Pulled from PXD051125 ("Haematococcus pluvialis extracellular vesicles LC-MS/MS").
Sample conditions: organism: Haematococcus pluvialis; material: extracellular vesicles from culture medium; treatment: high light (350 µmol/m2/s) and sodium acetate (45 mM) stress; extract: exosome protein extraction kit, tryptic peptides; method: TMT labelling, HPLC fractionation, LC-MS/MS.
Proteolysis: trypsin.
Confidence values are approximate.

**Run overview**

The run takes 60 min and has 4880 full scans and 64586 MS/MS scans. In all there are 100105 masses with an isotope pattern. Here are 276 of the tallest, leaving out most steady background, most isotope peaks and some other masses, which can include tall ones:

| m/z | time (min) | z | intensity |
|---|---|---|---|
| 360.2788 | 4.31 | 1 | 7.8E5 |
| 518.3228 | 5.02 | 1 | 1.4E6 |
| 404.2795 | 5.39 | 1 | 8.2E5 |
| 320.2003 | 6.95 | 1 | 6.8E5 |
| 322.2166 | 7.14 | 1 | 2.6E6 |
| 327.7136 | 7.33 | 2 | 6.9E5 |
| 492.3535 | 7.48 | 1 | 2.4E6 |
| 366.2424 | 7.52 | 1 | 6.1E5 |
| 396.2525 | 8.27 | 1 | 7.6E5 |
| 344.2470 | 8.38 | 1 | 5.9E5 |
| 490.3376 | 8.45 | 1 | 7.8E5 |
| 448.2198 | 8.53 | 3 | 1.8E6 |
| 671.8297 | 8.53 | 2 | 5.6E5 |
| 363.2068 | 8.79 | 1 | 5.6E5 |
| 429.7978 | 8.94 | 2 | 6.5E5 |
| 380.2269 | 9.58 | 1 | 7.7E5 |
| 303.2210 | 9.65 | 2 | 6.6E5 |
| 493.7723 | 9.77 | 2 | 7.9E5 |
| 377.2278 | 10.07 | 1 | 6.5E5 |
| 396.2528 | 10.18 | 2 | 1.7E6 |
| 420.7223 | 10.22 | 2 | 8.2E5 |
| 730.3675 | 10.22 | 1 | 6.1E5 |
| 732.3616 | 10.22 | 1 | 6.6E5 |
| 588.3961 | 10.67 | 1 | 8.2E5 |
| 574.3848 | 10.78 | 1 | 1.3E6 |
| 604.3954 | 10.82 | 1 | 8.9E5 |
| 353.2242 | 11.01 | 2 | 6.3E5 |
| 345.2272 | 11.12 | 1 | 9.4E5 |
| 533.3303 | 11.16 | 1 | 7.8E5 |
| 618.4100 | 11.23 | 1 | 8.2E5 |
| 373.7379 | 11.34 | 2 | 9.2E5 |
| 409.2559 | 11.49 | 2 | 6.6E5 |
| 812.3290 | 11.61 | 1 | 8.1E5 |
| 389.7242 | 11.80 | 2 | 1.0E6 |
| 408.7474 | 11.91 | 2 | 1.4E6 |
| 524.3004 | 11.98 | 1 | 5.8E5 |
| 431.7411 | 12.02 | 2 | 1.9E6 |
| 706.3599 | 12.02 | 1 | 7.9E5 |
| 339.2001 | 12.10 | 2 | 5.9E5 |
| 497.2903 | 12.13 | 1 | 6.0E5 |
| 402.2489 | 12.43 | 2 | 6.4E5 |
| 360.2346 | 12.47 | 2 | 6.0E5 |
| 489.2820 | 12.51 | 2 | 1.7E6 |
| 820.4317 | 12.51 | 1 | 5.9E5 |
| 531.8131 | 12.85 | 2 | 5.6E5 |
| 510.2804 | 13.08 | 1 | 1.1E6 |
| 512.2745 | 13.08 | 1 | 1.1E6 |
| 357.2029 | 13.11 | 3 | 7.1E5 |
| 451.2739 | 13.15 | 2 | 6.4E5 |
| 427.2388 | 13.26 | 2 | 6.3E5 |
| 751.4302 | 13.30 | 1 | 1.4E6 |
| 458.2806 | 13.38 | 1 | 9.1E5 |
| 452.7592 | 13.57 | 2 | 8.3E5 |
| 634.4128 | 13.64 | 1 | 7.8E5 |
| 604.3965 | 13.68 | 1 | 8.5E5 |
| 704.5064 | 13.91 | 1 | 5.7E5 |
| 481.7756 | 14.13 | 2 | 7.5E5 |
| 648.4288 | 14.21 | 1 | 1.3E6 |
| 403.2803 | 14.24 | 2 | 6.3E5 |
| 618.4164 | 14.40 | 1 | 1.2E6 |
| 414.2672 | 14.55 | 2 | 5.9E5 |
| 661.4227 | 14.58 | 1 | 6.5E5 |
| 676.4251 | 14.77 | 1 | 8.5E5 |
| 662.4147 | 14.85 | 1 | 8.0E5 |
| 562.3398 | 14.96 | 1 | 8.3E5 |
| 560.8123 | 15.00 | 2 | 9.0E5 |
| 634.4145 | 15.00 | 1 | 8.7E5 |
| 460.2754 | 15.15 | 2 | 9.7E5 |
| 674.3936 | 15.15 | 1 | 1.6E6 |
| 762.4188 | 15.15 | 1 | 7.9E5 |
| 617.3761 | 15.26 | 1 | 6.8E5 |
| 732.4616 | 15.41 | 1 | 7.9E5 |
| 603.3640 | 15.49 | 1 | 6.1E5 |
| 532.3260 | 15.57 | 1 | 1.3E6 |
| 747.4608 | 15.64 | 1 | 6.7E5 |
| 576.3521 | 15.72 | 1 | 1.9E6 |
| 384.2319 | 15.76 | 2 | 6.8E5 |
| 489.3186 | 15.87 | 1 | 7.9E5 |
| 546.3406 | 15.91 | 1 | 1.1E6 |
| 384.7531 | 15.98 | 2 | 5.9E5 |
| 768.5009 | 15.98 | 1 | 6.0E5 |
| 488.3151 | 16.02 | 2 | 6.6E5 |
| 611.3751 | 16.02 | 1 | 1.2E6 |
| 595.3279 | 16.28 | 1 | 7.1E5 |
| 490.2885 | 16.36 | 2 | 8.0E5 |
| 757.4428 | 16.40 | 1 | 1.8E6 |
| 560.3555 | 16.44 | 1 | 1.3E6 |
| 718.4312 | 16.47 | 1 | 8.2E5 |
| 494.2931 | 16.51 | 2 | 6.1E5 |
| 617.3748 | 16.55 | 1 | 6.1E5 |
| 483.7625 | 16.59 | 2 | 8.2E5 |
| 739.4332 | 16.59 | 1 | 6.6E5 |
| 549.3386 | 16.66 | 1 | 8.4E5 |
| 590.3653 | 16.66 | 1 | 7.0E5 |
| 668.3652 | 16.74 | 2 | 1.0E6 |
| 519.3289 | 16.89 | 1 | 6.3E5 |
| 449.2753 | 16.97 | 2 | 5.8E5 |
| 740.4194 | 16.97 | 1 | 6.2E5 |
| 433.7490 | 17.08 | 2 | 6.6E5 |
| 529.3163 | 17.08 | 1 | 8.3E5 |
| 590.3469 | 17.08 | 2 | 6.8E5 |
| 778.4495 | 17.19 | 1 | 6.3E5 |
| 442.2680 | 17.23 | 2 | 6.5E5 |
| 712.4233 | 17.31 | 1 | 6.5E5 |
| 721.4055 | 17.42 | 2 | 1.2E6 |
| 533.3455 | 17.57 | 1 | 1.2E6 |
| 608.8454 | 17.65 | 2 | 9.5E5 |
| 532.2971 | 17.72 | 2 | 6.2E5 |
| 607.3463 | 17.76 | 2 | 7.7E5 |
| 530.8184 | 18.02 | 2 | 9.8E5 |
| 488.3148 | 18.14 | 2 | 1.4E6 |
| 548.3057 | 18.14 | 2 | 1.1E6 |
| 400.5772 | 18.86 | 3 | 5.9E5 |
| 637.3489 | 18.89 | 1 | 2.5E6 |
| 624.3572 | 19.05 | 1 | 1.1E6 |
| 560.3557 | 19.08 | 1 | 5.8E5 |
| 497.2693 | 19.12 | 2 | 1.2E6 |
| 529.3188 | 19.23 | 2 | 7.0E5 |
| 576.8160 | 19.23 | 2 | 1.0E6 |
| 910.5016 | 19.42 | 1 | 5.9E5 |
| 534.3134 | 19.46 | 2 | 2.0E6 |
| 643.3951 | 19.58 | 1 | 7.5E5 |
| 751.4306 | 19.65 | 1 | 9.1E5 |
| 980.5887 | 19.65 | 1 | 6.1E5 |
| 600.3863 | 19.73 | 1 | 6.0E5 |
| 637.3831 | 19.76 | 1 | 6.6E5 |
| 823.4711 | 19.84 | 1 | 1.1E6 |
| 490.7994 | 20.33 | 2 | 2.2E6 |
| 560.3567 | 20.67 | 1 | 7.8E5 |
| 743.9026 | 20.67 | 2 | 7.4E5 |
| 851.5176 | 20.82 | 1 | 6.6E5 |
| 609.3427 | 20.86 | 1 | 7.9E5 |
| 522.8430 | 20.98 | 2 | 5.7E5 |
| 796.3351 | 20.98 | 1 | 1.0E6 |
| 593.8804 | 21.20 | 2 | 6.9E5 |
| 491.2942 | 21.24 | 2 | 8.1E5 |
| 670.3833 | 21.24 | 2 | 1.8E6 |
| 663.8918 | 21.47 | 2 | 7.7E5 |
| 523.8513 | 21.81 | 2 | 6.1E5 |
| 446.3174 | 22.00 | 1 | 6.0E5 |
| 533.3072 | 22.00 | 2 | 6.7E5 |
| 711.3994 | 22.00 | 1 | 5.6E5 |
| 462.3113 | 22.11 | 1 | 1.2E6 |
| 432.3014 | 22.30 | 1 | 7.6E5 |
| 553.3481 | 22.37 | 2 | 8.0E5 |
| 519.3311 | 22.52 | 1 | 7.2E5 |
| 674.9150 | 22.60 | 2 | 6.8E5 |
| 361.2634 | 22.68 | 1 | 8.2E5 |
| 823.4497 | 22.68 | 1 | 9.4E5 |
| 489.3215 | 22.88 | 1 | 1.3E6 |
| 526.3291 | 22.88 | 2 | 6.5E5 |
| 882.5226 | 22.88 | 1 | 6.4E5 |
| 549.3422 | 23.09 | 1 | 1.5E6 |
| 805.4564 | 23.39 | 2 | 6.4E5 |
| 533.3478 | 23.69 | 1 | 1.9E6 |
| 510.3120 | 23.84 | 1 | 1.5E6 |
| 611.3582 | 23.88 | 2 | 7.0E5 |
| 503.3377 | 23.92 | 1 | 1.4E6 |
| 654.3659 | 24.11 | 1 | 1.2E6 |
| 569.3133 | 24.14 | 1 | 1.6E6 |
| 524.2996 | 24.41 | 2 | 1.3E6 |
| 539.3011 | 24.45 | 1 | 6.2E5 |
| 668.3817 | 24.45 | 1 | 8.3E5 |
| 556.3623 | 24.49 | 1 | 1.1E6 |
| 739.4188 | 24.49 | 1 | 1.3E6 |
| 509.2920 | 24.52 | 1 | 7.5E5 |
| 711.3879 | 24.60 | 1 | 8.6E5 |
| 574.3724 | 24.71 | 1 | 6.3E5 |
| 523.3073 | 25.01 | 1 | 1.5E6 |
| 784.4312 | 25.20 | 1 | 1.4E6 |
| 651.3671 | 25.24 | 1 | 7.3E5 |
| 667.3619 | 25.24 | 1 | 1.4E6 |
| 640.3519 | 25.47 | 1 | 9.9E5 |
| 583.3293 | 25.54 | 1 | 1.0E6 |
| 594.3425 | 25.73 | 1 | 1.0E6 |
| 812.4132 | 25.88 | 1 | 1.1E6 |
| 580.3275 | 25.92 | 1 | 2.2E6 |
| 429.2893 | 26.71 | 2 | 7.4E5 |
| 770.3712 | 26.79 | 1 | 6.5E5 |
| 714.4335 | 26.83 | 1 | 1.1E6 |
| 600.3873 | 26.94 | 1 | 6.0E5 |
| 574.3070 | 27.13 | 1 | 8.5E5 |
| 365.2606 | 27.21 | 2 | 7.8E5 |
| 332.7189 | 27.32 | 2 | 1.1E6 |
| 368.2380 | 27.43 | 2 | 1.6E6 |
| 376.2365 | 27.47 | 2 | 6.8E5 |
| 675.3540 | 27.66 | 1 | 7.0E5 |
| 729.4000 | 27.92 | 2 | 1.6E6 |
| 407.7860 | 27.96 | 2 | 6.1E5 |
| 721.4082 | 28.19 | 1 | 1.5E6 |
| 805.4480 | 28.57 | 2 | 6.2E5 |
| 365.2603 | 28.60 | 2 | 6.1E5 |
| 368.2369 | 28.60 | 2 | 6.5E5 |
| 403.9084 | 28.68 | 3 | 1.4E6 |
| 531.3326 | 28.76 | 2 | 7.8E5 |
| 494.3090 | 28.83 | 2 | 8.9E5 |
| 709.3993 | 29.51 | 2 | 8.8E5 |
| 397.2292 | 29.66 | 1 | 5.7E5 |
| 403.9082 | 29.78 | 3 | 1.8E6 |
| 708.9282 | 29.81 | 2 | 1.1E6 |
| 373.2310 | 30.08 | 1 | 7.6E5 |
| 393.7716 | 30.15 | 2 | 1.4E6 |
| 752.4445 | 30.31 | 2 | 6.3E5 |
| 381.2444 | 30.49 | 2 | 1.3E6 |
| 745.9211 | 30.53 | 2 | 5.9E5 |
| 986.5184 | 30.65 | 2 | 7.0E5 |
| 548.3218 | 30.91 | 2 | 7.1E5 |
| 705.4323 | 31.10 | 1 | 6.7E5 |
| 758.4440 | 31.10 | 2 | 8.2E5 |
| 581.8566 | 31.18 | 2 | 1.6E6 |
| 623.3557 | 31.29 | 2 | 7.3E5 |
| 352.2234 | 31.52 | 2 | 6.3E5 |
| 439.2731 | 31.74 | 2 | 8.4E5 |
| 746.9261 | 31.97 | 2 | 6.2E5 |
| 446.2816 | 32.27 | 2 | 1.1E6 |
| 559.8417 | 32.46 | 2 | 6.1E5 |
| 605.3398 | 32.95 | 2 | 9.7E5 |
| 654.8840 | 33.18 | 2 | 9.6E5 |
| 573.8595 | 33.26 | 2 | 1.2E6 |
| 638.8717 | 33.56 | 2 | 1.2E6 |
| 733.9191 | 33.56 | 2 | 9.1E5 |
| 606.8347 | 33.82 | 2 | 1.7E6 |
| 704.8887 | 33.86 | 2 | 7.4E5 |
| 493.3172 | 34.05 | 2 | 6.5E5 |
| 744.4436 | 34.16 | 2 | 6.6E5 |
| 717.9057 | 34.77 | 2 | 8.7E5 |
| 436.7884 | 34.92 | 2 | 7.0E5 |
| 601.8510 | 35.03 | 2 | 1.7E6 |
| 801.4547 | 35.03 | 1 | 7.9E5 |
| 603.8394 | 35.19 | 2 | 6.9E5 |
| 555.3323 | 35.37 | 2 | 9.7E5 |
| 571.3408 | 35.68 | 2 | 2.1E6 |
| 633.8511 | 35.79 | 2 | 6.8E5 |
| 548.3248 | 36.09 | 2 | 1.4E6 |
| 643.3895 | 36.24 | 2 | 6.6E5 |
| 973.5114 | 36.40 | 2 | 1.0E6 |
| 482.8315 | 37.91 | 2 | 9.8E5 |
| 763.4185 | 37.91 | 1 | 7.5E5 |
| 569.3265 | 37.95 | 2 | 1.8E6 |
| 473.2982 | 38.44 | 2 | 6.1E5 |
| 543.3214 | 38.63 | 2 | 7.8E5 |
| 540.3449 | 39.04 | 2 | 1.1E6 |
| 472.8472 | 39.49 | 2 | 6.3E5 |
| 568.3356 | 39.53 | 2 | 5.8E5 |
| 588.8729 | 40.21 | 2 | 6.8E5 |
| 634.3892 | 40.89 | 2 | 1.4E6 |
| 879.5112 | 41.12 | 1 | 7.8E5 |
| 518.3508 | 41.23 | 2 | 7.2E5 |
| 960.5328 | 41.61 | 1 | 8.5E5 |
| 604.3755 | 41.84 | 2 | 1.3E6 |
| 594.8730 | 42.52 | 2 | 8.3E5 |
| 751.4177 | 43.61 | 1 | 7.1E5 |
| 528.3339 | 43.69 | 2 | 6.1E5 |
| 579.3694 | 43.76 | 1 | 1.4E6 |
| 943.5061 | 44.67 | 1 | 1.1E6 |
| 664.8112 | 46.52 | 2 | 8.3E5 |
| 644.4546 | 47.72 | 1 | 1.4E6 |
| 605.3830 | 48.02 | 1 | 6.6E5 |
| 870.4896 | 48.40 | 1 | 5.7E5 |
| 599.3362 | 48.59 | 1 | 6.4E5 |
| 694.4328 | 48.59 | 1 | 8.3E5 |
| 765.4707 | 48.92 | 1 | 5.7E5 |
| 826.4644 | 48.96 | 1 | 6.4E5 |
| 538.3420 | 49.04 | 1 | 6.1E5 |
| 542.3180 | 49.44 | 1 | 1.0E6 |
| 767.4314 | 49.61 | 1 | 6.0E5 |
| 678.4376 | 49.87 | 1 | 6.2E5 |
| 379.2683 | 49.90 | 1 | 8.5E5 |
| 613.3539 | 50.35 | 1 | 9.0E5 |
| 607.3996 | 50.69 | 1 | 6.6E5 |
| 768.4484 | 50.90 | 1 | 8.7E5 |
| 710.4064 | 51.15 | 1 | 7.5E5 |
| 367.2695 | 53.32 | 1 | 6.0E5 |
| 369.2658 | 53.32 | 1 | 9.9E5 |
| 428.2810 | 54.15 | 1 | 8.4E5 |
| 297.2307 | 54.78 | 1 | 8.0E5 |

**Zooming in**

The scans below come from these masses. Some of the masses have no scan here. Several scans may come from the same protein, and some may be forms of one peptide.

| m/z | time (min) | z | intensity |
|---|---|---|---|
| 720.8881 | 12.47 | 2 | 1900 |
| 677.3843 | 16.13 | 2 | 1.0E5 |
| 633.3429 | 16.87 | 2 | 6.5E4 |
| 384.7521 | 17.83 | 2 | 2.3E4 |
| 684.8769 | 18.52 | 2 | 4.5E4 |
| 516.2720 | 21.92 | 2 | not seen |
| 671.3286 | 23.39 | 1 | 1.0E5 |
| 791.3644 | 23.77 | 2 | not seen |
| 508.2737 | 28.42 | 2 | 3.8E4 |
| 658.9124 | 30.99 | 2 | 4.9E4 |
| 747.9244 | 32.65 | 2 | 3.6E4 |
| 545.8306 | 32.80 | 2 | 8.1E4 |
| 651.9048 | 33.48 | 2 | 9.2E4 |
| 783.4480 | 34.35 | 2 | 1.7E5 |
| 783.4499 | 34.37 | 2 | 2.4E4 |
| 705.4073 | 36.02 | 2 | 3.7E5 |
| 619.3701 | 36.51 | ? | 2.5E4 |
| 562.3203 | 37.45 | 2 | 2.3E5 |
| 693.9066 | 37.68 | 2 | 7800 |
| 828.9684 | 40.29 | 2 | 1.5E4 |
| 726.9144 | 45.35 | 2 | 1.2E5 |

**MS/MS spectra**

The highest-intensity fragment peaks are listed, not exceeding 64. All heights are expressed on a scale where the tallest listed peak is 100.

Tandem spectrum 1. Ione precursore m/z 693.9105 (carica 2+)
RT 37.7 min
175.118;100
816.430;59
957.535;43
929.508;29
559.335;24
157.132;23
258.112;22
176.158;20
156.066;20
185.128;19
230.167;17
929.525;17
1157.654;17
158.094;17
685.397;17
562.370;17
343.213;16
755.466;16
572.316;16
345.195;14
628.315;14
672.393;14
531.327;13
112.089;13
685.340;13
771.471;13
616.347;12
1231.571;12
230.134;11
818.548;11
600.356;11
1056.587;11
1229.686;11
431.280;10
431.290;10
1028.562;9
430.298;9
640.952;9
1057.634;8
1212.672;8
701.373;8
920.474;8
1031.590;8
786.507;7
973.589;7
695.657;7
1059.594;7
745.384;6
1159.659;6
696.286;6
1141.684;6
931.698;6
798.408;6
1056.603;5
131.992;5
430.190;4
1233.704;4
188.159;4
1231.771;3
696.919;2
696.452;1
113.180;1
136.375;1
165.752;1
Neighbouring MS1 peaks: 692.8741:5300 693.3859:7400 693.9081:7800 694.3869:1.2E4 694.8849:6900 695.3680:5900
Explained peaks: y1 +R (175.118); y7 (771.471); y9 +EG (957.535); y10 +V (1056.603); b3 +(+229.16)-TVE (559.335); b4 +G (616.347); b5 +E (745.384); b6 +A (816.430); b7 +L (929.508); b8 +V (1028.562); b9 +L (1141.684); y1-NH3 (158.094); b6-H2O (798.408); a3 (531.327); p-NH3^2 (685.397); internal AL-CO (157.132); internal AL (185.128)
Assignment: (+229.16)-TVEGEALVLAR
Estimated confidence: firm, 99%
Other possibilities: -

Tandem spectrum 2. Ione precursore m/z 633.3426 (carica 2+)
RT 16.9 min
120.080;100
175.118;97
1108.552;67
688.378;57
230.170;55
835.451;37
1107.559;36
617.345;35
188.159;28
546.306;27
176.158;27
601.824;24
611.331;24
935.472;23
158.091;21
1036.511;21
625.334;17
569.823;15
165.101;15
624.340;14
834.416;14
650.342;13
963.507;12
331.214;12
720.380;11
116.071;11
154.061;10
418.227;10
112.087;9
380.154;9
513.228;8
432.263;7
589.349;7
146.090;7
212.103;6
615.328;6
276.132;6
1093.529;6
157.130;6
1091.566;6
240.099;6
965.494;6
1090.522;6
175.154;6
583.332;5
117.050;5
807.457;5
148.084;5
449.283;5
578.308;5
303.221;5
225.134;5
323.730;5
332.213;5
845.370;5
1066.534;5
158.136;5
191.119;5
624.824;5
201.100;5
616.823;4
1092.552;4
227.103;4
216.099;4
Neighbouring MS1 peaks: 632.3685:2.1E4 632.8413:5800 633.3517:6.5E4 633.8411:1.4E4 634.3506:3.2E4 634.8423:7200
Explained peaks: y1 +R (175.118); y4 +FQQ (578.308); y6 +AA (720.380); y7 +N (834.416); y8 +T (935.472); b1 +(+229.16)-T (331.214); b2 +T (432.263); b3 +N (546.306); b4 +A (617.345); b5 +A (688.378); b6 +F (835.451); b7 +Q (963.507); b8 +Q (1091.566); y1-NH3 (158.091); a1 (303.221); a4 (589.349); a6 (807.457); p-H2O^2 (624.340); p-NH3^2 (624.824); internal TN (216.099); internal FQ (276.132); immonium R-NH3 (112.087); immonium F (120.080); cleaved tag (230.170)
Assignment: (+229.16)-TTNAAFQQR
Estimated confidence: firm, 99%
Other possibilities: -

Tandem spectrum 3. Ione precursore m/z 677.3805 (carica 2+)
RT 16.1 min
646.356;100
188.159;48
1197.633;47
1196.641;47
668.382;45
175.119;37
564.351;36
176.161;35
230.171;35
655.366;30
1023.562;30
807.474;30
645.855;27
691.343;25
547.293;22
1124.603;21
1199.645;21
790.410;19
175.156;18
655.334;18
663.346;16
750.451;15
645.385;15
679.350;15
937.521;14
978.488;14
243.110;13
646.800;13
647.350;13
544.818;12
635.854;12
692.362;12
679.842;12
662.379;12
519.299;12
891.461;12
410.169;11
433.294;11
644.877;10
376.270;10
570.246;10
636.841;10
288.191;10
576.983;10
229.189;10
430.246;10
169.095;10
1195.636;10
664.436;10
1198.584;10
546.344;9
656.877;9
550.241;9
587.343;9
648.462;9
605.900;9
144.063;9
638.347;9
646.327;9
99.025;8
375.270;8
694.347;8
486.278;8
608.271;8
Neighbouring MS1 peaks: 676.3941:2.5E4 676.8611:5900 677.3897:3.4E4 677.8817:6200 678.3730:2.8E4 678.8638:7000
Explained peaks: y1 +K(+229.16) (376.270); y3 +TS (564.351); y5 +SV (750.451); y6 +G (807.474); y8 +SE (1023.562); b3 +(+229.16)-TSE (547.293); b5 +GS (691.343); b6 +V (790.410); b7 +T (891.461); b8 +S (978.488); y3-H2O (546.344); a3 (519.299); a5 (663.346); p-H2O^2 (668.382); cleaved tag (230.171)
Assignment: (+229.16)-TSEGSVTSK(+229.16)
Estimated confidence: firm, 99%
Other possibilities: -

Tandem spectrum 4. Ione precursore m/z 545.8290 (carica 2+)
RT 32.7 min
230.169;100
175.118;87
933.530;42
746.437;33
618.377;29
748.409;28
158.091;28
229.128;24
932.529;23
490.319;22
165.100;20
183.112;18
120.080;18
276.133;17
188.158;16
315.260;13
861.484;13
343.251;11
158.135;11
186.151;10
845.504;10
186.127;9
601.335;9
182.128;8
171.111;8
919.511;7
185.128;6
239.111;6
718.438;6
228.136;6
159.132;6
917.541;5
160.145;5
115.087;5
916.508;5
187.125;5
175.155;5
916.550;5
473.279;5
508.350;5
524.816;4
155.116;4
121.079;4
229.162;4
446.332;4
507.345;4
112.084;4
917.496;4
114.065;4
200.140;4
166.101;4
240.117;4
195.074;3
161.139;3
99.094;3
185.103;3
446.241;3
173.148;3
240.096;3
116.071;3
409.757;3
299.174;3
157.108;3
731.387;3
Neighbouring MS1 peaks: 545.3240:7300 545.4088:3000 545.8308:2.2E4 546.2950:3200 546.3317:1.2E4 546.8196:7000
Explained peaks: y1 +R (175.118); y4 +QVA (473.279); y5 +Q (601.335); y6 +F (748.409); b1 +(+229.16)-I (343.251); b2 +F (490.319); b3 +Q (618.377); b4 +Q (746.437); b5 +V (845.504); b6 +A (916.550); y1-H2O (157.108); y1-NH3 (158.091); y2-NH3 (229.128); y6-NH3 (731.387); a1 (315.260); a4 (718.438); internal VA (171.111); internal FQ (276.133); immonium R-NH3 (112.084); immonium F (120.080); cleaved tag (230.169)
Assignment: (+229.16)-IFQQVAR
Estimated confidence: good, 85%
Other possibilities: -

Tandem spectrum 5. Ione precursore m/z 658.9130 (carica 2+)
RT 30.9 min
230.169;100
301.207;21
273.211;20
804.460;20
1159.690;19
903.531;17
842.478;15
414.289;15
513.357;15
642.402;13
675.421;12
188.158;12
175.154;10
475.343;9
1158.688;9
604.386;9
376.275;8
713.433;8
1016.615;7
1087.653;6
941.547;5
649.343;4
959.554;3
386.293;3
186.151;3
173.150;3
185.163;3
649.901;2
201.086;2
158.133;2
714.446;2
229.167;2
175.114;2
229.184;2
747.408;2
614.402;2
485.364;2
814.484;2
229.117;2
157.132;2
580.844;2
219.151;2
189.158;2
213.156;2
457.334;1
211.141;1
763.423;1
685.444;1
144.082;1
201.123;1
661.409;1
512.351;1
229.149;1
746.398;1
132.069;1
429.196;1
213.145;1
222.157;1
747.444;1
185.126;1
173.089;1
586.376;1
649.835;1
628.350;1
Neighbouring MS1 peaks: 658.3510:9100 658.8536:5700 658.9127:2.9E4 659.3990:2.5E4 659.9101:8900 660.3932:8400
Explained peaks: y1 +K(+229.16) (376.275); y2 +V (475.343); y3 +E (604.386); y4 +A (675.421); y5 +E (804.460); y6 +V (903.531); y7 +I (1016.615); b1 +(+229.16)-A (301.207); b2 +I (414.289); b3 +V (513.357); b4 +E (642.402); b5 +A (713.433); b6 +E (842.478); b7 +V (941.547); y2-H2O (457.334); y3-H2O (586.376); a1 (273.211); a2 (386.293); a3 (485.364); a4 (614.402); a5 (685.444); a6 (814.484); p-H2O^2 (649.901); internal EA (201.086); internal VE-CO (201.123); internal VE (229.117); internal VEAE (429.196); cleaved tag (230.169)
Assignment: (+229.16)-AIVEAEVK(+229.16)
Estimated confidence: firm, 99%
Other possibilities: -

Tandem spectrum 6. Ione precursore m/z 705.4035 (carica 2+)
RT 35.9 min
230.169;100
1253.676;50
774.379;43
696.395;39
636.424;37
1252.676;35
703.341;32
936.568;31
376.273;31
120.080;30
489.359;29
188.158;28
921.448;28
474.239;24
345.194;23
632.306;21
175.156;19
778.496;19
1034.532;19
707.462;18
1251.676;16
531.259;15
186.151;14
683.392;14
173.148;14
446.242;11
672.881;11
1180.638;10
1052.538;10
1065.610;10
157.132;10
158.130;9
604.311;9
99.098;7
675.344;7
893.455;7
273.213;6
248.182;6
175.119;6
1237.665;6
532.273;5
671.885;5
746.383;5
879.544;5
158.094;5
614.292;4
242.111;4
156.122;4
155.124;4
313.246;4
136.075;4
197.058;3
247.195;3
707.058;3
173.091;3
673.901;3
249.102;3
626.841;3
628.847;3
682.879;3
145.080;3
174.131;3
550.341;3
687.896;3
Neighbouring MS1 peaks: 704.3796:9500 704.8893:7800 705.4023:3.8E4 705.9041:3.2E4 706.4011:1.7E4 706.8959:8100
Explained peaks: y1 +K(+229.16) (376.273); y2 +L (489.359); y3 +F (636.424); y4 +A (707.462); y5 +A (778.496); y6 +T (879.544); y7 +G (936.568); y8 +E (1065.610); b1 +(+229.16)-D (345.194); b2 +E (474.239); b3 +G (531.259); b4 +T (632.306); b5 +A (703.341); b6 +A (774.379); b7 +F (921.448); b8 +L (1034.532); b4-H2O (614.292); a2 (446.242); a4 (604.311); a5 (675.344); a6 (746.383); a7 (893.455); p-H2O^2 (696.395); internal TA (173.091); immonium F (120.080); cleaved tag (230.169)
Assignment: (+229.16)-DEGTAAFLK(+229.16)
Estimated confidence: firm, 99%
Other possibilities: -

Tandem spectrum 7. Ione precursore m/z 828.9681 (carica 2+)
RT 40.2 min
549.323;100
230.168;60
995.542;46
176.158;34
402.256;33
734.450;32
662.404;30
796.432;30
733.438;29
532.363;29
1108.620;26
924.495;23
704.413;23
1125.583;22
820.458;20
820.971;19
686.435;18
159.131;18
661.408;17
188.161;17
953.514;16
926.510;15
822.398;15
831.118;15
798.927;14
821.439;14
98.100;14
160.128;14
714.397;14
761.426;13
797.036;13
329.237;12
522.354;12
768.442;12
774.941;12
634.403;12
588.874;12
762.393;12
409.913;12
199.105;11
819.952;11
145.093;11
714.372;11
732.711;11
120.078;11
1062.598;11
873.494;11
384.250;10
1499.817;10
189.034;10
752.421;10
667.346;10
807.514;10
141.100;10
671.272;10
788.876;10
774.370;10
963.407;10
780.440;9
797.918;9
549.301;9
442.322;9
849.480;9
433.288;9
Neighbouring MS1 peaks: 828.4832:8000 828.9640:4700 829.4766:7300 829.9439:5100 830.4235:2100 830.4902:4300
Explained peaks: y3 +VGK(+229.16) (532.363); y5 +GD (704.413); y7 +GY (924.495); y8 +A (995.542); y9 +I (1108.620); b2 +(+229.16)-TA (402.256); b3 +F (549.323); b4 +I (662.404); b5 +A (733.438); b7 +GY (953.514); b9 +GD (1125.583); y6-H2O (849.480); b2-H2O (384.250); p-H2O^2 (819.952); p-NH3^2 (820.458); cleaved tag (230.168)
Assignment: (+229.16)-TAFIAGYGDVGK(+229.16)
Estimated confidence: firm, 99%
Other possibilities: -

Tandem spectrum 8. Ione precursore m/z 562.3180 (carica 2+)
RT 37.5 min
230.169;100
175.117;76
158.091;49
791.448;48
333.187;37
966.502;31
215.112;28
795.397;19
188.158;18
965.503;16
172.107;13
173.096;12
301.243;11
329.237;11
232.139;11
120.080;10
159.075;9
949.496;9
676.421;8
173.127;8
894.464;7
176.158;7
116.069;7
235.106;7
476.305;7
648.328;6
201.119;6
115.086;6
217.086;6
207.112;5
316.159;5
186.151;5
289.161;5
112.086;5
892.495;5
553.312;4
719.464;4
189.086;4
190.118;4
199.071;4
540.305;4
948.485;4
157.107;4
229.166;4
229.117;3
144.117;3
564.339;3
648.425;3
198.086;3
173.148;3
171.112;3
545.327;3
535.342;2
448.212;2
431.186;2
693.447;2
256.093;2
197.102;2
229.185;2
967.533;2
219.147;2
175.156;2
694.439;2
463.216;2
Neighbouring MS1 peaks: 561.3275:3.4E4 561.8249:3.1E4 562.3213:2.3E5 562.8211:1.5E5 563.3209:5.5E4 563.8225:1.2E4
Explained peaks: y1 +R (175.117); y2 +G (232.139); y3 +T (333.187); y4 +D (448.212); y6 +SL (648.328); y7 +F (795.397); b1 +(+229.16)-V (329.237); b2 +F (476.305); b4 +SL (676.421); b5 +D (791.448); b6 +T (892.495); y1-H2O (157.107); y1-NH3 (158.091); y2-NH3 (215.112); y3-NH3 (316.159); y4-NH3 (431.186); b3-H2O (545.327); a1 (301.243); a3 (535.342); a4 (648.425); p-H2O^2 (553.312); internal TG (159.075); internal FS-CO (207.112); internal LD (229.117); internal FS (235.106); internal FSLD (463.216); immonium R-NH3 (112.086); immonium F (120.080); cleaved tag (230.169)
Assignment: (+229.16)-VFSLDTGR
Estimated confidence: firm, 99%
Other possibilities: -

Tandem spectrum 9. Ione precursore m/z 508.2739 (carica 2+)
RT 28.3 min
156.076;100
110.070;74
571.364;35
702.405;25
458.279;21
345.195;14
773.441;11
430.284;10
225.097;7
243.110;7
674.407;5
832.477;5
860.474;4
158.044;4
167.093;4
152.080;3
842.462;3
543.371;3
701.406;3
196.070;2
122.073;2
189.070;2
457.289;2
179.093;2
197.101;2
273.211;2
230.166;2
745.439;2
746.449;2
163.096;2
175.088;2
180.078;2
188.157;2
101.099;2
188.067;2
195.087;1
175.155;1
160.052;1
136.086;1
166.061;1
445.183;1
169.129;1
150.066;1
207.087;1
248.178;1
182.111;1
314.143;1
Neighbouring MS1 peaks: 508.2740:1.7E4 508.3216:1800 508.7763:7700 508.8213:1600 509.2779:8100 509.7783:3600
Explained peaks: y1 +H (156.076); y2 +S (243.110); y3 +A (314.143); y4 +M (445.183); b1 +(+229.16)-D (345.195); b2 +I (458.279); b3 +I (571.364); b4 +M (702.405); b5 +A (773.441); b6 +S (860.474); y2-H2O (225.097); b6-H2O (842.462); a2 (430.284); a3 (543.371); a4 (674.407); a6 (832.477); immonium H (110.070)
Assignment: (+229.16)-DIIMASH
Estimated confidence: firm, 99%
Other possibilities: -

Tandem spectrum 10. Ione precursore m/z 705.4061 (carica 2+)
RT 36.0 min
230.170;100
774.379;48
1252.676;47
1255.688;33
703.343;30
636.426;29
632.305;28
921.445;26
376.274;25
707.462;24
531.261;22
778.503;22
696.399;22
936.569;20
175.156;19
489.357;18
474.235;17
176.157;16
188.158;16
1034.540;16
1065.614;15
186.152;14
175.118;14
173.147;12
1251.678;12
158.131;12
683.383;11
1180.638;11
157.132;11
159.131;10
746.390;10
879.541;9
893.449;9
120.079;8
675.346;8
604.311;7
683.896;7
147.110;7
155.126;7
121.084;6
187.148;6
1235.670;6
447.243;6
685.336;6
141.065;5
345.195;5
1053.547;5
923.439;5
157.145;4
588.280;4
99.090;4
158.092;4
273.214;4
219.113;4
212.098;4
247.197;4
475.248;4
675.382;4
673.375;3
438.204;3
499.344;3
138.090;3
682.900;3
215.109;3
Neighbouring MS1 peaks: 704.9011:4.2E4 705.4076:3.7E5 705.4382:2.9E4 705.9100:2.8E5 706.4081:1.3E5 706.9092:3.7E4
The same precursor as scan 6 and at about the same time. Shared peaks include that scan's y1, y2, y3, y4, y5, y6, y7 and y8.
Explained peaks: y1 +K(+229.16) (376.274); y2 +L (489.357); y3 +F (636.426); y4 +A (707.462); y5 +A (778.503); y6 +T (879.541); y7 +G (936.569); y8 +E (1065.614); b1 +(+229.16)-D (345.195); b2 +E (474.235); b3 +G (531.261); b4 +T (632.305); b5 +A (703.343); b6 +A (774.379); b7 +F (921.445); b8 +L (1034.540); b5-H2O (685.336); a4 (604.311); a5 (675.346); a6 (746.390); a7 (893.449); p-H2O^2 (696.399); internal AF (219.113); immonium F (120.079); cleaved tag (230.170)
Assignment: (+229.16)-DEGTAAFLK(+229.16)
Estimated confidence: firm, 99%
Other possibilities: -

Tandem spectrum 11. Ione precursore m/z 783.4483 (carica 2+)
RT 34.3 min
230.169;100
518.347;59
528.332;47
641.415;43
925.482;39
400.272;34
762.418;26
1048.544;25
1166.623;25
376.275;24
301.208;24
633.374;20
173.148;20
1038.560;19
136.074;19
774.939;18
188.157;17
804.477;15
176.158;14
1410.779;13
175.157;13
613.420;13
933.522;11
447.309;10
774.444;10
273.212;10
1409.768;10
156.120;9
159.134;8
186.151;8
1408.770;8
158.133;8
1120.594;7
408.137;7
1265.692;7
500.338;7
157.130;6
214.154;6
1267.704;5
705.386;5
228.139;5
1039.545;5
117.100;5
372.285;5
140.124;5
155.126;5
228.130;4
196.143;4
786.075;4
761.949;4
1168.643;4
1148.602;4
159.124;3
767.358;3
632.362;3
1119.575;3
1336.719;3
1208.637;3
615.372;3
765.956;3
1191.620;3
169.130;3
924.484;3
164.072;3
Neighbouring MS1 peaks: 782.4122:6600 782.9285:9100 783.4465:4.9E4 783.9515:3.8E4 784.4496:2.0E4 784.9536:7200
Explained peaks: y1 +K(+229.16) (376.275); y2 +A (447.309); y3 +A (518.347); y4 +D (633.374); y5 +E (762.418); y6 +Y (925.482); y7 +I (1038.560); y8 +Q (1166.623); y9 +V (1265.692); b1 +(+229.16)-A (301.208); b2 +V (400.272); b3 +Q (528.332); b4 +I (641.415); b5 +Y (804.477); b6 +E (933.522); b7 +D (1048.544); b8 +A (1119.575); y4-H2O (615.372); y8-H2O (1148.602); a1 (273.212); a2 (372.285); a3 (500.338); a4 (613.420); p-H2O^2 (774.444); p-NH3^2 (774.939); internal YED (408.137); immonium Y (136.074); cleaved tag (230.169)
Assignment: (+229.16)-AVQIYEDAAK(+229.16)
Estimated confidence: firm, 99%
Other possibilities: -

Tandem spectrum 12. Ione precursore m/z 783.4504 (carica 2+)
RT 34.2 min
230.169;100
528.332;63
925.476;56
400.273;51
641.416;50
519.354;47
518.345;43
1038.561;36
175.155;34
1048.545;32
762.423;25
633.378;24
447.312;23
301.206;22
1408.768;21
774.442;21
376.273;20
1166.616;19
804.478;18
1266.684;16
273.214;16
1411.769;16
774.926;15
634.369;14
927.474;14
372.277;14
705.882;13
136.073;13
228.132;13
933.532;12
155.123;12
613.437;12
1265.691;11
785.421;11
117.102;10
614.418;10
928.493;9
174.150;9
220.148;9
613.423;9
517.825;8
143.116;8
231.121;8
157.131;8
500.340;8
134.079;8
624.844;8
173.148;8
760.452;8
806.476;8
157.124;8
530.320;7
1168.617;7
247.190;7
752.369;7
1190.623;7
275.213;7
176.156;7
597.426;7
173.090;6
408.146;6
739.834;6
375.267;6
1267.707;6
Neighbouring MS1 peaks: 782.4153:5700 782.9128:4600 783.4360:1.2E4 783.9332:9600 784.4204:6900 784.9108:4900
The same precursor as scan 11 and at about the same time. The peaks in common include that scan's y2, y3, y4, y5, y6, y7, y8 and y9.
Explained peaks: y1 +K(+229.16) (376.273); y2 +A (447.312); y3 +A (518.345); y4 +D (633.378); y5 +E (762.423); y6 +Y (925.476); y7 +I (1038.561); y8 +Q (1166.616); y9 +V (1265.691); b1 +(+229.16)-A (301.206); b2 +V (400.273); b3 +Q (528.332); b4 +I (641.416); b5 +Y (804.478); b6 +E (933.532); b7 +D (1048.545); b9 +AA (1190.623); y9-NH3^2 (624.844); a1 (273.214); a2 (372.277); a3 (500.340); a4 (613.423); p-H2O^2 (774.442); p-NH3^2 (774.926); internal VQ (228.132); cleaved tag (230.169); y9 isotope (1266.684)
Assignment: (+229.16)-AVQIYEDAAK(+229.16)
Estimated confidence: firm, 99%
Other possibilities: -

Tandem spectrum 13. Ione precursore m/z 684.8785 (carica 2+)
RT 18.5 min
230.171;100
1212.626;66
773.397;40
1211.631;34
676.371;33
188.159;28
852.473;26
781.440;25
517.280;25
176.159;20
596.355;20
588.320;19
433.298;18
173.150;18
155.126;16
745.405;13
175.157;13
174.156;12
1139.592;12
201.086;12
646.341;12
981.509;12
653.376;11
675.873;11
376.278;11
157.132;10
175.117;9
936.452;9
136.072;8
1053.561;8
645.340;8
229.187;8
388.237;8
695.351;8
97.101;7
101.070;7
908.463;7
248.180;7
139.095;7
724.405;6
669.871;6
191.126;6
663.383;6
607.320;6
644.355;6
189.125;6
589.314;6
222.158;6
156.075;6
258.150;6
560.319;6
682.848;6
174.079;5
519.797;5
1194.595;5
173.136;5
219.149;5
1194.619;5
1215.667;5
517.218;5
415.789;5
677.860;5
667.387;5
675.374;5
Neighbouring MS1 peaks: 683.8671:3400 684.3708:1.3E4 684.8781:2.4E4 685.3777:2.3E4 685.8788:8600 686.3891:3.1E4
Explained peaks: y1 +K(+229.16) (376.278); y2 +G (433.298); y3 +Y (596.355); y4 +Q (724.405); y5 +G (781.440); y6 +A (852.473); y7 +E (981.509); b2 +(+229.16)-SA (388.237); b3 +E (517.280); b4 +A (588.320); b5 +G (645.340); b6 +Q (773.397); b7 +Y (936.452); a4 (560.319); a6 (745.405); a7 (908.463); p-H2O^2 (675.873); p-NH3^2 (676.371); immonium Q (101.070); cleaved tag (230.171)
Assignment: (+229.16)-SAEAGQYGK(+229.16)
Estimated confidence: firm, 99%
Other possibilities: -

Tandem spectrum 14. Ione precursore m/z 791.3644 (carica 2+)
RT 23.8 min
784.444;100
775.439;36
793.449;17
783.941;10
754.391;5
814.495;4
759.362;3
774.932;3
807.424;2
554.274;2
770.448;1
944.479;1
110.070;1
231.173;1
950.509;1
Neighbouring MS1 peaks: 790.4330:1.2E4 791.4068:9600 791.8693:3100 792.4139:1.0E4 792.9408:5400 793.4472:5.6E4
Explained peaks: y5 (807.424); y6 +H (944.479); y7^2 +Y (554.274); p-CH4SO^2 (759.362); immonium H (110.070)
Assignment: (+42.01)-M(+15.99)DAVYHC(+57.02)DGVK(+229.16)
Estimated confidence: good, 90%
Other possibilities: -

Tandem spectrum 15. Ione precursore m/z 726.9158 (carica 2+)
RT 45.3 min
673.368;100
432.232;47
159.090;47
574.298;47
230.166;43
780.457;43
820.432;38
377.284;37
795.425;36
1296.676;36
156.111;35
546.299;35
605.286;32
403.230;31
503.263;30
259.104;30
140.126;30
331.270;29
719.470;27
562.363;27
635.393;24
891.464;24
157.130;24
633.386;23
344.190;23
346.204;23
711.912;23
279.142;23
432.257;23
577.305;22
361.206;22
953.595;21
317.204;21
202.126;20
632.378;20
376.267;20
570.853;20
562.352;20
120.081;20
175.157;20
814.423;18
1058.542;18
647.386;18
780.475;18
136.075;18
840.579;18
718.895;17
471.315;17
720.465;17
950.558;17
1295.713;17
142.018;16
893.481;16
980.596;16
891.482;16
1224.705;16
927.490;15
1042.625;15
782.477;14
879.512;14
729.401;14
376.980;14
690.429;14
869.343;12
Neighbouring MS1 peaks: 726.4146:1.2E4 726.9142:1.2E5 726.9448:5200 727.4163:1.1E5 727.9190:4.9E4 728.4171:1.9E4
Explained peaks: y1 +K(+229.16) (376.267); y2 +W (562.352); y3 +A (633.386); y4 +F (780.457); y5 +V (879.512); y6 +A (950.558); b2 +(+229.16)-DS (432.232); b3 +A (503.263); b4 +A (574.298); b5 +V (673.368); b6 +F (820.432); b7 +A (891.482); y8-NH3^2 (546.299); a1 (317.204); immonium F (120.081); immonium W (159.090)
Assignment: (+229.16)-DSAAVFAWK(+229.16)
Estimated confidence: firm, 98%
Other possibilities: -

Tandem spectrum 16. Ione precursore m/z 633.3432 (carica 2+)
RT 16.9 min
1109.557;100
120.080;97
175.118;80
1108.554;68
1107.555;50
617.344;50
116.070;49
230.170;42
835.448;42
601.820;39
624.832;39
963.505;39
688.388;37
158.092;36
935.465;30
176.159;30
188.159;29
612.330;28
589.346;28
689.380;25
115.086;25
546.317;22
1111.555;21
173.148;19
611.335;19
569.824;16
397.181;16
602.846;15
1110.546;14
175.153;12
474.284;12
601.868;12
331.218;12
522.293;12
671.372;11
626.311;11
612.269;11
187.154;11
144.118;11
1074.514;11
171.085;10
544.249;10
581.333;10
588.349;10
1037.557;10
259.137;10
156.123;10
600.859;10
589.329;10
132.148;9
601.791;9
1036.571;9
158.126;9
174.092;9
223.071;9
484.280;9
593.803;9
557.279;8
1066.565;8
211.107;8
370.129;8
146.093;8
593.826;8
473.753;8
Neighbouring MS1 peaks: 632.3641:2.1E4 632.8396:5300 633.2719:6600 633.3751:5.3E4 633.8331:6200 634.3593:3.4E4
The same precursor as scan 2 and at about the same time. The peaks in common include scan 2's b1, b3, b4, b5, b6, b7, y1 and y8.
Explained peaks: y1 +R (175.118); y8 (935.465); b1 +(+229.16)-T (331.218); b3 +TN (546.317); b4 +A (617.344); b5 +A (688.388); b6 +F (835.448); b7 +Q (963.505); y1-NH3 (158.092); a4 (589.346); p-NH3^2 (624.832); immonium F (120.080); cleaved tag (230.170)
Assignment: (+229.16)-TTNAAFQQR
Estimated confidence: firm, 99%
Other possibilities: -

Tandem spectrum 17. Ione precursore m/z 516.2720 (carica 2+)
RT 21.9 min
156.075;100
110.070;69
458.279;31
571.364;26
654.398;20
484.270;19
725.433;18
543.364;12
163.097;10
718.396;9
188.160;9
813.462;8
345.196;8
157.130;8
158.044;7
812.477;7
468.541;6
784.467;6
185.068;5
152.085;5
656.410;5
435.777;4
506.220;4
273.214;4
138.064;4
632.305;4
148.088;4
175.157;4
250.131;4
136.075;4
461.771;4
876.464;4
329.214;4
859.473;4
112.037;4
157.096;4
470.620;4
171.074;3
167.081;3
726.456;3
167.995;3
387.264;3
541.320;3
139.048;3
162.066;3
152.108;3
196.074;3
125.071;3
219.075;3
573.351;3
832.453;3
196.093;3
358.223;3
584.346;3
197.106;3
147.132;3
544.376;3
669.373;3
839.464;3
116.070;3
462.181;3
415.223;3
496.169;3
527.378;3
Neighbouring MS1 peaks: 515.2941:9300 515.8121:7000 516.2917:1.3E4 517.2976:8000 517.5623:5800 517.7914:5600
Compared with scan 9, this peptide measures about 16.00 Da heavier. The peaks in common include that scan's b1, b2, b3 and y1. Moved by the same mass: scan 9's b4 to 718.396, b6 to 876.464.
Explained peaks: y1 +H (156.075); b1 +(+229.16)-D (345.196); b2 +I (458.279); b3 +I (571.364); b4 +M(+15.99) (718.396); b6 +AS (876.464); y1-H2O (138.064); b4-CH4SO (654.398); b5-CH4SO (725.433); a3 (543.364); p-CH4SO^2 (484.270); immonium H (110.070)
Assignment: (+229.16)-DIIM(+15.99)ASH
Estimated confidence: good, 95%
Other possibilities: -

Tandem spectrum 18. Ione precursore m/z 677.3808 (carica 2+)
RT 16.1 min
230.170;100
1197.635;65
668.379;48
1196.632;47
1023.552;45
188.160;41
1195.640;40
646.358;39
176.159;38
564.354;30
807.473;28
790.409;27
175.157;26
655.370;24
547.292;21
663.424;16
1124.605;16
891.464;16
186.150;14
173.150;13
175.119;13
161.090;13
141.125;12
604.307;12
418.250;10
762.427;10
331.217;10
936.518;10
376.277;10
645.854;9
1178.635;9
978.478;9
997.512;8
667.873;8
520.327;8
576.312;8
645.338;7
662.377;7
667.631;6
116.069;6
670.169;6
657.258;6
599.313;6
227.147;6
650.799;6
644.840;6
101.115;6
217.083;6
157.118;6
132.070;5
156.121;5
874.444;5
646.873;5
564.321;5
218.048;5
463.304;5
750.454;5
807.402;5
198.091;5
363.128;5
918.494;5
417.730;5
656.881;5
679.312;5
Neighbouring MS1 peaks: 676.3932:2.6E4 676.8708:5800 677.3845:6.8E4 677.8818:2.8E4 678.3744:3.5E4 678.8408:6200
Same precursor as scan 3 and at about the same time. Recurring here: scan 3's b6, b7, b8, y1, y3, y5, y6 and y8.
Explained peaks: y1 +K(+229.16) (376.277); y2 +S (463.304); y3 +T (564.354); y4 +V (663.424); y5 +S (750.454); y6 +G (807.473); y7 +E (936.518); y8 +S (1023.552); b1 +(+229.16)-T (331.217); b2 +S (418.250); b3 +E (547.292); b4 +G (604.307); b6 +SV (790.409); b7 +T (891.464); b8 +S (978.478); y7-H2O (918.494); p-H2O^2 (668.379); cleaved tag (230.170)
Assignment: (+229.16)-TSEGSVTSK(+229.16)
Estimated confidence: firm, 99%
Other possibilities: -

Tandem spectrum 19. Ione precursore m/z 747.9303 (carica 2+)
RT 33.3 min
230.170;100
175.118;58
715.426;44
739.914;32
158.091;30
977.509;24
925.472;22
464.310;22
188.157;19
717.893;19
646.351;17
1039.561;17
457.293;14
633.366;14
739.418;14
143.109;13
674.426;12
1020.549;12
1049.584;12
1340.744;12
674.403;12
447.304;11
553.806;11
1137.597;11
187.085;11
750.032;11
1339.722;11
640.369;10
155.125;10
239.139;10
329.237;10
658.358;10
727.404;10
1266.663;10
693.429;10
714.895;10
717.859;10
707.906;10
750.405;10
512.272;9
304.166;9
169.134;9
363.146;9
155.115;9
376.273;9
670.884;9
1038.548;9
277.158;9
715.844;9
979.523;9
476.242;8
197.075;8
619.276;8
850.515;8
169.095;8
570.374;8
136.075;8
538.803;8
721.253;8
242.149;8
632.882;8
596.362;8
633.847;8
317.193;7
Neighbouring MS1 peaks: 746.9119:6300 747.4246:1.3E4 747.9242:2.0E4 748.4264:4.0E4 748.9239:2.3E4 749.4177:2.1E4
Compared with scan 11, the neutral mass is about 71.04 Da lighter. The peaks in common include that scan's y1, y2, y4, y6 and y7. Shifted by that mass: that scan's b2 to 329.237 (b1 here), b3 to 457.293 (b2 here), b4 to 570.374 (b3 here), b7 to 977.509 (b6 here).
Explained peaks: y1 +K(+229.16) (376.273); y2 +A (447.304); y4 +DA (633.366); y4^2 (317.193); y6 +YE (925.472); y7 +I (1038.548); b1 +(+229.16)-V (329.237); b2 +Q (457.293); b3 +I (570.374); b6 +YED (977.509); y7-H2O (1020.549); b4-H2O (715.426); p-NH3^2 (739.418); immonium Y (136.075); cleaved tag (230.170)
Assignment: (+229.16)-VQIYEDAAK(+229.16)
Estimated confidence: firm, 99%
Other possibilities: -

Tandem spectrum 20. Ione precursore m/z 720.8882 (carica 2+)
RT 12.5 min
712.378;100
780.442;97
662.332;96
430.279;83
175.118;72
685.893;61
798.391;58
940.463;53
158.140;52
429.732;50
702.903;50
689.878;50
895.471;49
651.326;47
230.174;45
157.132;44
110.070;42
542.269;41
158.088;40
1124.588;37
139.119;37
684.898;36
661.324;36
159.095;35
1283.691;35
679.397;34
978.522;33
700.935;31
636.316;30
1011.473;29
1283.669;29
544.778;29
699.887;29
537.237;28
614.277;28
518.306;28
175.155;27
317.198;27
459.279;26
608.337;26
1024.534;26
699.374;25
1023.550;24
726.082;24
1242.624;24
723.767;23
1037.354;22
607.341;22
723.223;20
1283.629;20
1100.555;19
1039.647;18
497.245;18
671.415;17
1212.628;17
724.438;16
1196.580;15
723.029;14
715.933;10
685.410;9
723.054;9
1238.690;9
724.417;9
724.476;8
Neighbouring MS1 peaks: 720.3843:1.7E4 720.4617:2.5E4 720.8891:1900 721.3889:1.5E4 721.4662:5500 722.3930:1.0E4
Explained peaks: y1 +R (175.118); y4 +AIA (430.279); y8 (780.442); y9 +D (895.471); y10 +Q (1023.550); y11 +T (1124.588); b1 +(+229.16)-S (317.198); b4 +TQD (661.324); b5 +H (798.391); b7 +AA (940.463); b8-H2O^2 (497.245); a3 (518.306); p-NH3^2 (712.378); immonium H (110.070)
Assignment: (+229.16)-STQDHAAAAIAR
Estimated confidence: firm, 99%
Other possibilities: -

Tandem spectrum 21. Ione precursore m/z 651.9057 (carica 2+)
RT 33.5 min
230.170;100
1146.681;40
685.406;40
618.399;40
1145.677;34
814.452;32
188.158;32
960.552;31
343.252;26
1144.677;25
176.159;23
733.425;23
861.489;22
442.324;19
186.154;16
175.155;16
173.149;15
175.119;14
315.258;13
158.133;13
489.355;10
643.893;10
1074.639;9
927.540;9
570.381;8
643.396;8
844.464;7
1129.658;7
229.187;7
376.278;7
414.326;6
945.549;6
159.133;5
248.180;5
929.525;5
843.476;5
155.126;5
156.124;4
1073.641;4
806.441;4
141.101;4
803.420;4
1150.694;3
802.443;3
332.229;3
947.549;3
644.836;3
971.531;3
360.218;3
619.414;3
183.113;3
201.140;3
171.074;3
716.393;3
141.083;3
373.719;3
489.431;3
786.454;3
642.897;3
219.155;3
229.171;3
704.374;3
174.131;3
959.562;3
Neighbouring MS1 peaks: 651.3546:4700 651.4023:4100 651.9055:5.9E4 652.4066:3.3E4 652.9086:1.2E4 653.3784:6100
Explained peaks: y1 +K(+229.16) (376.278); y2 +L (489.355); y3 +E (618.399); y4 +D (733.425); y5 +Q (861.489); y6 +V (960.552); b1 +(+229.16)-I (343.252); b2 +V (442.324); b3 +Q (570.381); b4 +D (685.406); b5 +E (814.452); b6 +L (927.540); y4-NH3 (716.393); y5-H2O (843.476); y5-NH3 (844.464); a1 (315.258); a2 (414.326); a5 (786.454); p-H2O^2 (642.897); p-NH3^2 (643.396); cleaved tag (230.170); p-NH3^2 isotope (643.893)
Assignment: (+229.16)-IVQDELK(+229.16)
Estimated confidence: good, 90%
Other possibilities: -

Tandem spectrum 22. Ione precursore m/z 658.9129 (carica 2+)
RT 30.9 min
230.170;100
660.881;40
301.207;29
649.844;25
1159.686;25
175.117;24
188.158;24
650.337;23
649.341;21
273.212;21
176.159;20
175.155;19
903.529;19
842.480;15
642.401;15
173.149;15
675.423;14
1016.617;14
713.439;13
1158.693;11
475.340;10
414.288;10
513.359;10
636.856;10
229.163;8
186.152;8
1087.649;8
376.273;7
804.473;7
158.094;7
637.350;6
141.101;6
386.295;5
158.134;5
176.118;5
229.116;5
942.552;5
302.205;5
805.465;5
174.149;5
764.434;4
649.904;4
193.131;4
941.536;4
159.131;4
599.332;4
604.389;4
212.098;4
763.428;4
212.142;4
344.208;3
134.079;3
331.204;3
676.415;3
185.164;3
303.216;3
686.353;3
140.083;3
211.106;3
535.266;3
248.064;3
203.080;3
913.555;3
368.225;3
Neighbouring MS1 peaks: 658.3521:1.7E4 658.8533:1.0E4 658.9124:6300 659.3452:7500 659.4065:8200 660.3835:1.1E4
Same precursor as scan 5 and at about the same time. Shared peaks include scan 5's b7, y1, y2, y3, y4, y5, y6 and y7.
Explained peaks: y1 +K(+229.16) (376.273); y2 +V (475.340); y3 +E (604.389); y4 +A (675.423); y5 +E (804.473); y6 +V (903.529); y7 +I (1016.617); b1 +(+229.16)-A (301.207); b2 +I (414.288); b3 +V (513.359); b4 +E (642.401); b5 +A (713.439); b6 +E (842.480); b7 +V (941.536); a1 (273.212); a2 (386.295); a7 (913.555); p-H2O^2 (649.904); cleaved tag (230.170)
Assignment: (+229.16)-AIVEAEVK(+229.16)
Estimated confidence: firm, 99%
Other possibilities: -

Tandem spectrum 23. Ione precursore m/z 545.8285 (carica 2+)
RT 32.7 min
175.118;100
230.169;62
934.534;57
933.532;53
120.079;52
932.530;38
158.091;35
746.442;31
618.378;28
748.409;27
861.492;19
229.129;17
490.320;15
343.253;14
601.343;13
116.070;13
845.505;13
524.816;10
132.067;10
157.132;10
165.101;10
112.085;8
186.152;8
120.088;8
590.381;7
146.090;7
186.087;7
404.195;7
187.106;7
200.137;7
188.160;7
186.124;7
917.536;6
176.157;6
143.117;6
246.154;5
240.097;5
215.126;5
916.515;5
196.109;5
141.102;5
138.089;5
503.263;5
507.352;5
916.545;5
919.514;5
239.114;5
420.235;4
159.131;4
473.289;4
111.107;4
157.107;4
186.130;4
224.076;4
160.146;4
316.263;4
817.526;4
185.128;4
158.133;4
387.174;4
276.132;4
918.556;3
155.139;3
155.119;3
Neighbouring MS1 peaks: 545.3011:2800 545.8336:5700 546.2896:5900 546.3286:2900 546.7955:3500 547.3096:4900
Same precursor as scan 4 and at about the same time. Recurring here: that scan's b3, b4, b5, b6, y1, y4, y5 and y6.
Explained peaks: y1 +R (175.118); y2 +A (246.154); y4 +QV (473.289); y5 +Q (601.343); y6 +F (748.409); b1 +(+229.16)-I (343.253); b2 +F (490.320); b3 +Q (618.378); b4 +Q (746.442); b5 +V (845.505); b6 +A (916.545); y1-H2O (157.107); y1-NH3 (158.091); y2-NH3 (229.129); a3 (590.381); internal FQ (276.132); internal FQQV (503.263); immonium F (120.079); cleaved tag (230.169)
Assignment: (+229.16)-IFQQVAR
Estimated confidence: firm, 99%
Other possibilities: -

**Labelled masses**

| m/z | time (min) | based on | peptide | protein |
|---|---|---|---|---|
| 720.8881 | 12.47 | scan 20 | (+229.16)-STQDHAAAAIAR | Adenosylhomocysteinase (A0A6A0A6R6) |
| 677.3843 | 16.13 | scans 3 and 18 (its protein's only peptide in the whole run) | (+229.16)-TSEGSVTSK(+229.16) | Protein kinase domain-containing protein (A0A6A0A264) (rests on one peptide) |
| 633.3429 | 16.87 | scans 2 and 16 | (+229.16)-TTNAAFQQR | PUB domain-containing protein (A0A699YV98) |
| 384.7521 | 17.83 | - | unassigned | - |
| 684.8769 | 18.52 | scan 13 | (+229.16)-SAEAGQYGK(+229.16) | Alpha-soluble NSF attachment protein (A0A699ZJL2) |
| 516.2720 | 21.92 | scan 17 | (+229.16)-DIIM(+15.99)ASH | Adenosylhomocysteinase (A0A6A0A6R6) |
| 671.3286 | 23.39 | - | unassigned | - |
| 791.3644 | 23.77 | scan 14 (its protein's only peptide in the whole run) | (+42.01)-M(+15.99)DAVYHC(+57.02)DGVK(+229.16) | Uncharacterized protein (A0A6A0A3F1) (rests on one peptide) |
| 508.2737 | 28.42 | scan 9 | (+229.16)-DIIMASH | Adenosylhomocysteinase (A0A6A0A6R6) |
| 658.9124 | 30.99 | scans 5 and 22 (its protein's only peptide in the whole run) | (+229.16)-AIVEAEVK(+229.16) | R1 protein, alpha-glucan water dikinase (A0A699YL92) (rests on one peptide) |
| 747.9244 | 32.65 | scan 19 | (+229.16)-VQIYEDAAK(+229.16) | Alpha-soluble NSF attachment protein (A0A699ZJL2) |
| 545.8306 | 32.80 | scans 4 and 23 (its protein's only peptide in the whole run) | (+229.16)-IFQQVAR | EF-hand domain-containing protein (A0A699YFP6) (rests on one peptide) |
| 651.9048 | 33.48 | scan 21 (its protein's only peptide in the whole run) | (+229.16)-IVQDELK(+229.16) | Uncharacterized protein (A0A699YRQ7) (rests on one peptide) |
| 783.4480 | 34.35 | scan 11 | (+229.16)-AVQIYEDAAK(+229.16) | Alpha-soluble NSF attachment protein (A0A699ZJL2) |
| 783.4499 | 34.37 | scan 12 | (+229.16)-AVQIYEDAAK(+229.16) | Alpha-soluble NSF attachment protein (A0A699ZJL2) |
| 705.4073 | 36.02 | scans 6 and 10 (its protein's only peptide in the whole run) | (+229.16)-DEGTAAFLK(+229.16) | Expansin-like EG45 domain-containing protein (A0A699Z8I4) (rests on one peptide) |
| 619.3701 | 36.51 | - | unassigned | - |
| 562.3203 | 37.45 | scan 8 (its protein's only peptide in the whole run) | (+229.16)-VFSLDTGR | Thioredoxin domain-containing protein (A0A699ZEL4) (rests on one peptide) |
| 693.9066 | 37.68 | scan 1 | (+229.16)-TVEGEALVLAR | PUB domain-containing protein (A0A699YV98) |
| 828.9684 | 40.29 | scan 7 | (+229.16)-TAFIAGYGDVGK(+229.16) | Adenosylhomocysteinase (A0A6A0A6R6) |
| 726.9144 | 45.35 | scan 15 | (+229.16)-DSAAVFAWK(+229.16) | Adenosylhomocysteinase (A0A6A0A6R6) |

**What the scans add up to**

- Scans 1, 2 and 16: 2 peptides of PUB domain-containing protein (HaLaN_06342, A0A699YV98, Haematococcus lacustris). These scans cover residues 111-119 and 136-146 of its 173 residues.
- Scans 7, 9, 15, 17 and 20: 4 peptides of Adenosylhomocysteinase (HaLaN_26700, A0A6A0A6R6, Haematococcus lacustris). These scans cover residues 97-117, 271-282 and 336-342 of its 489 residues.
- Scans 11, 12, 13 and 19: 3 peptides of Alpha-soluble NSF attachment protein (HaLaN_16766, A0A699ZJL2, Haematococcus lacustris). These scans cover residues 162-180 of its 293 residues.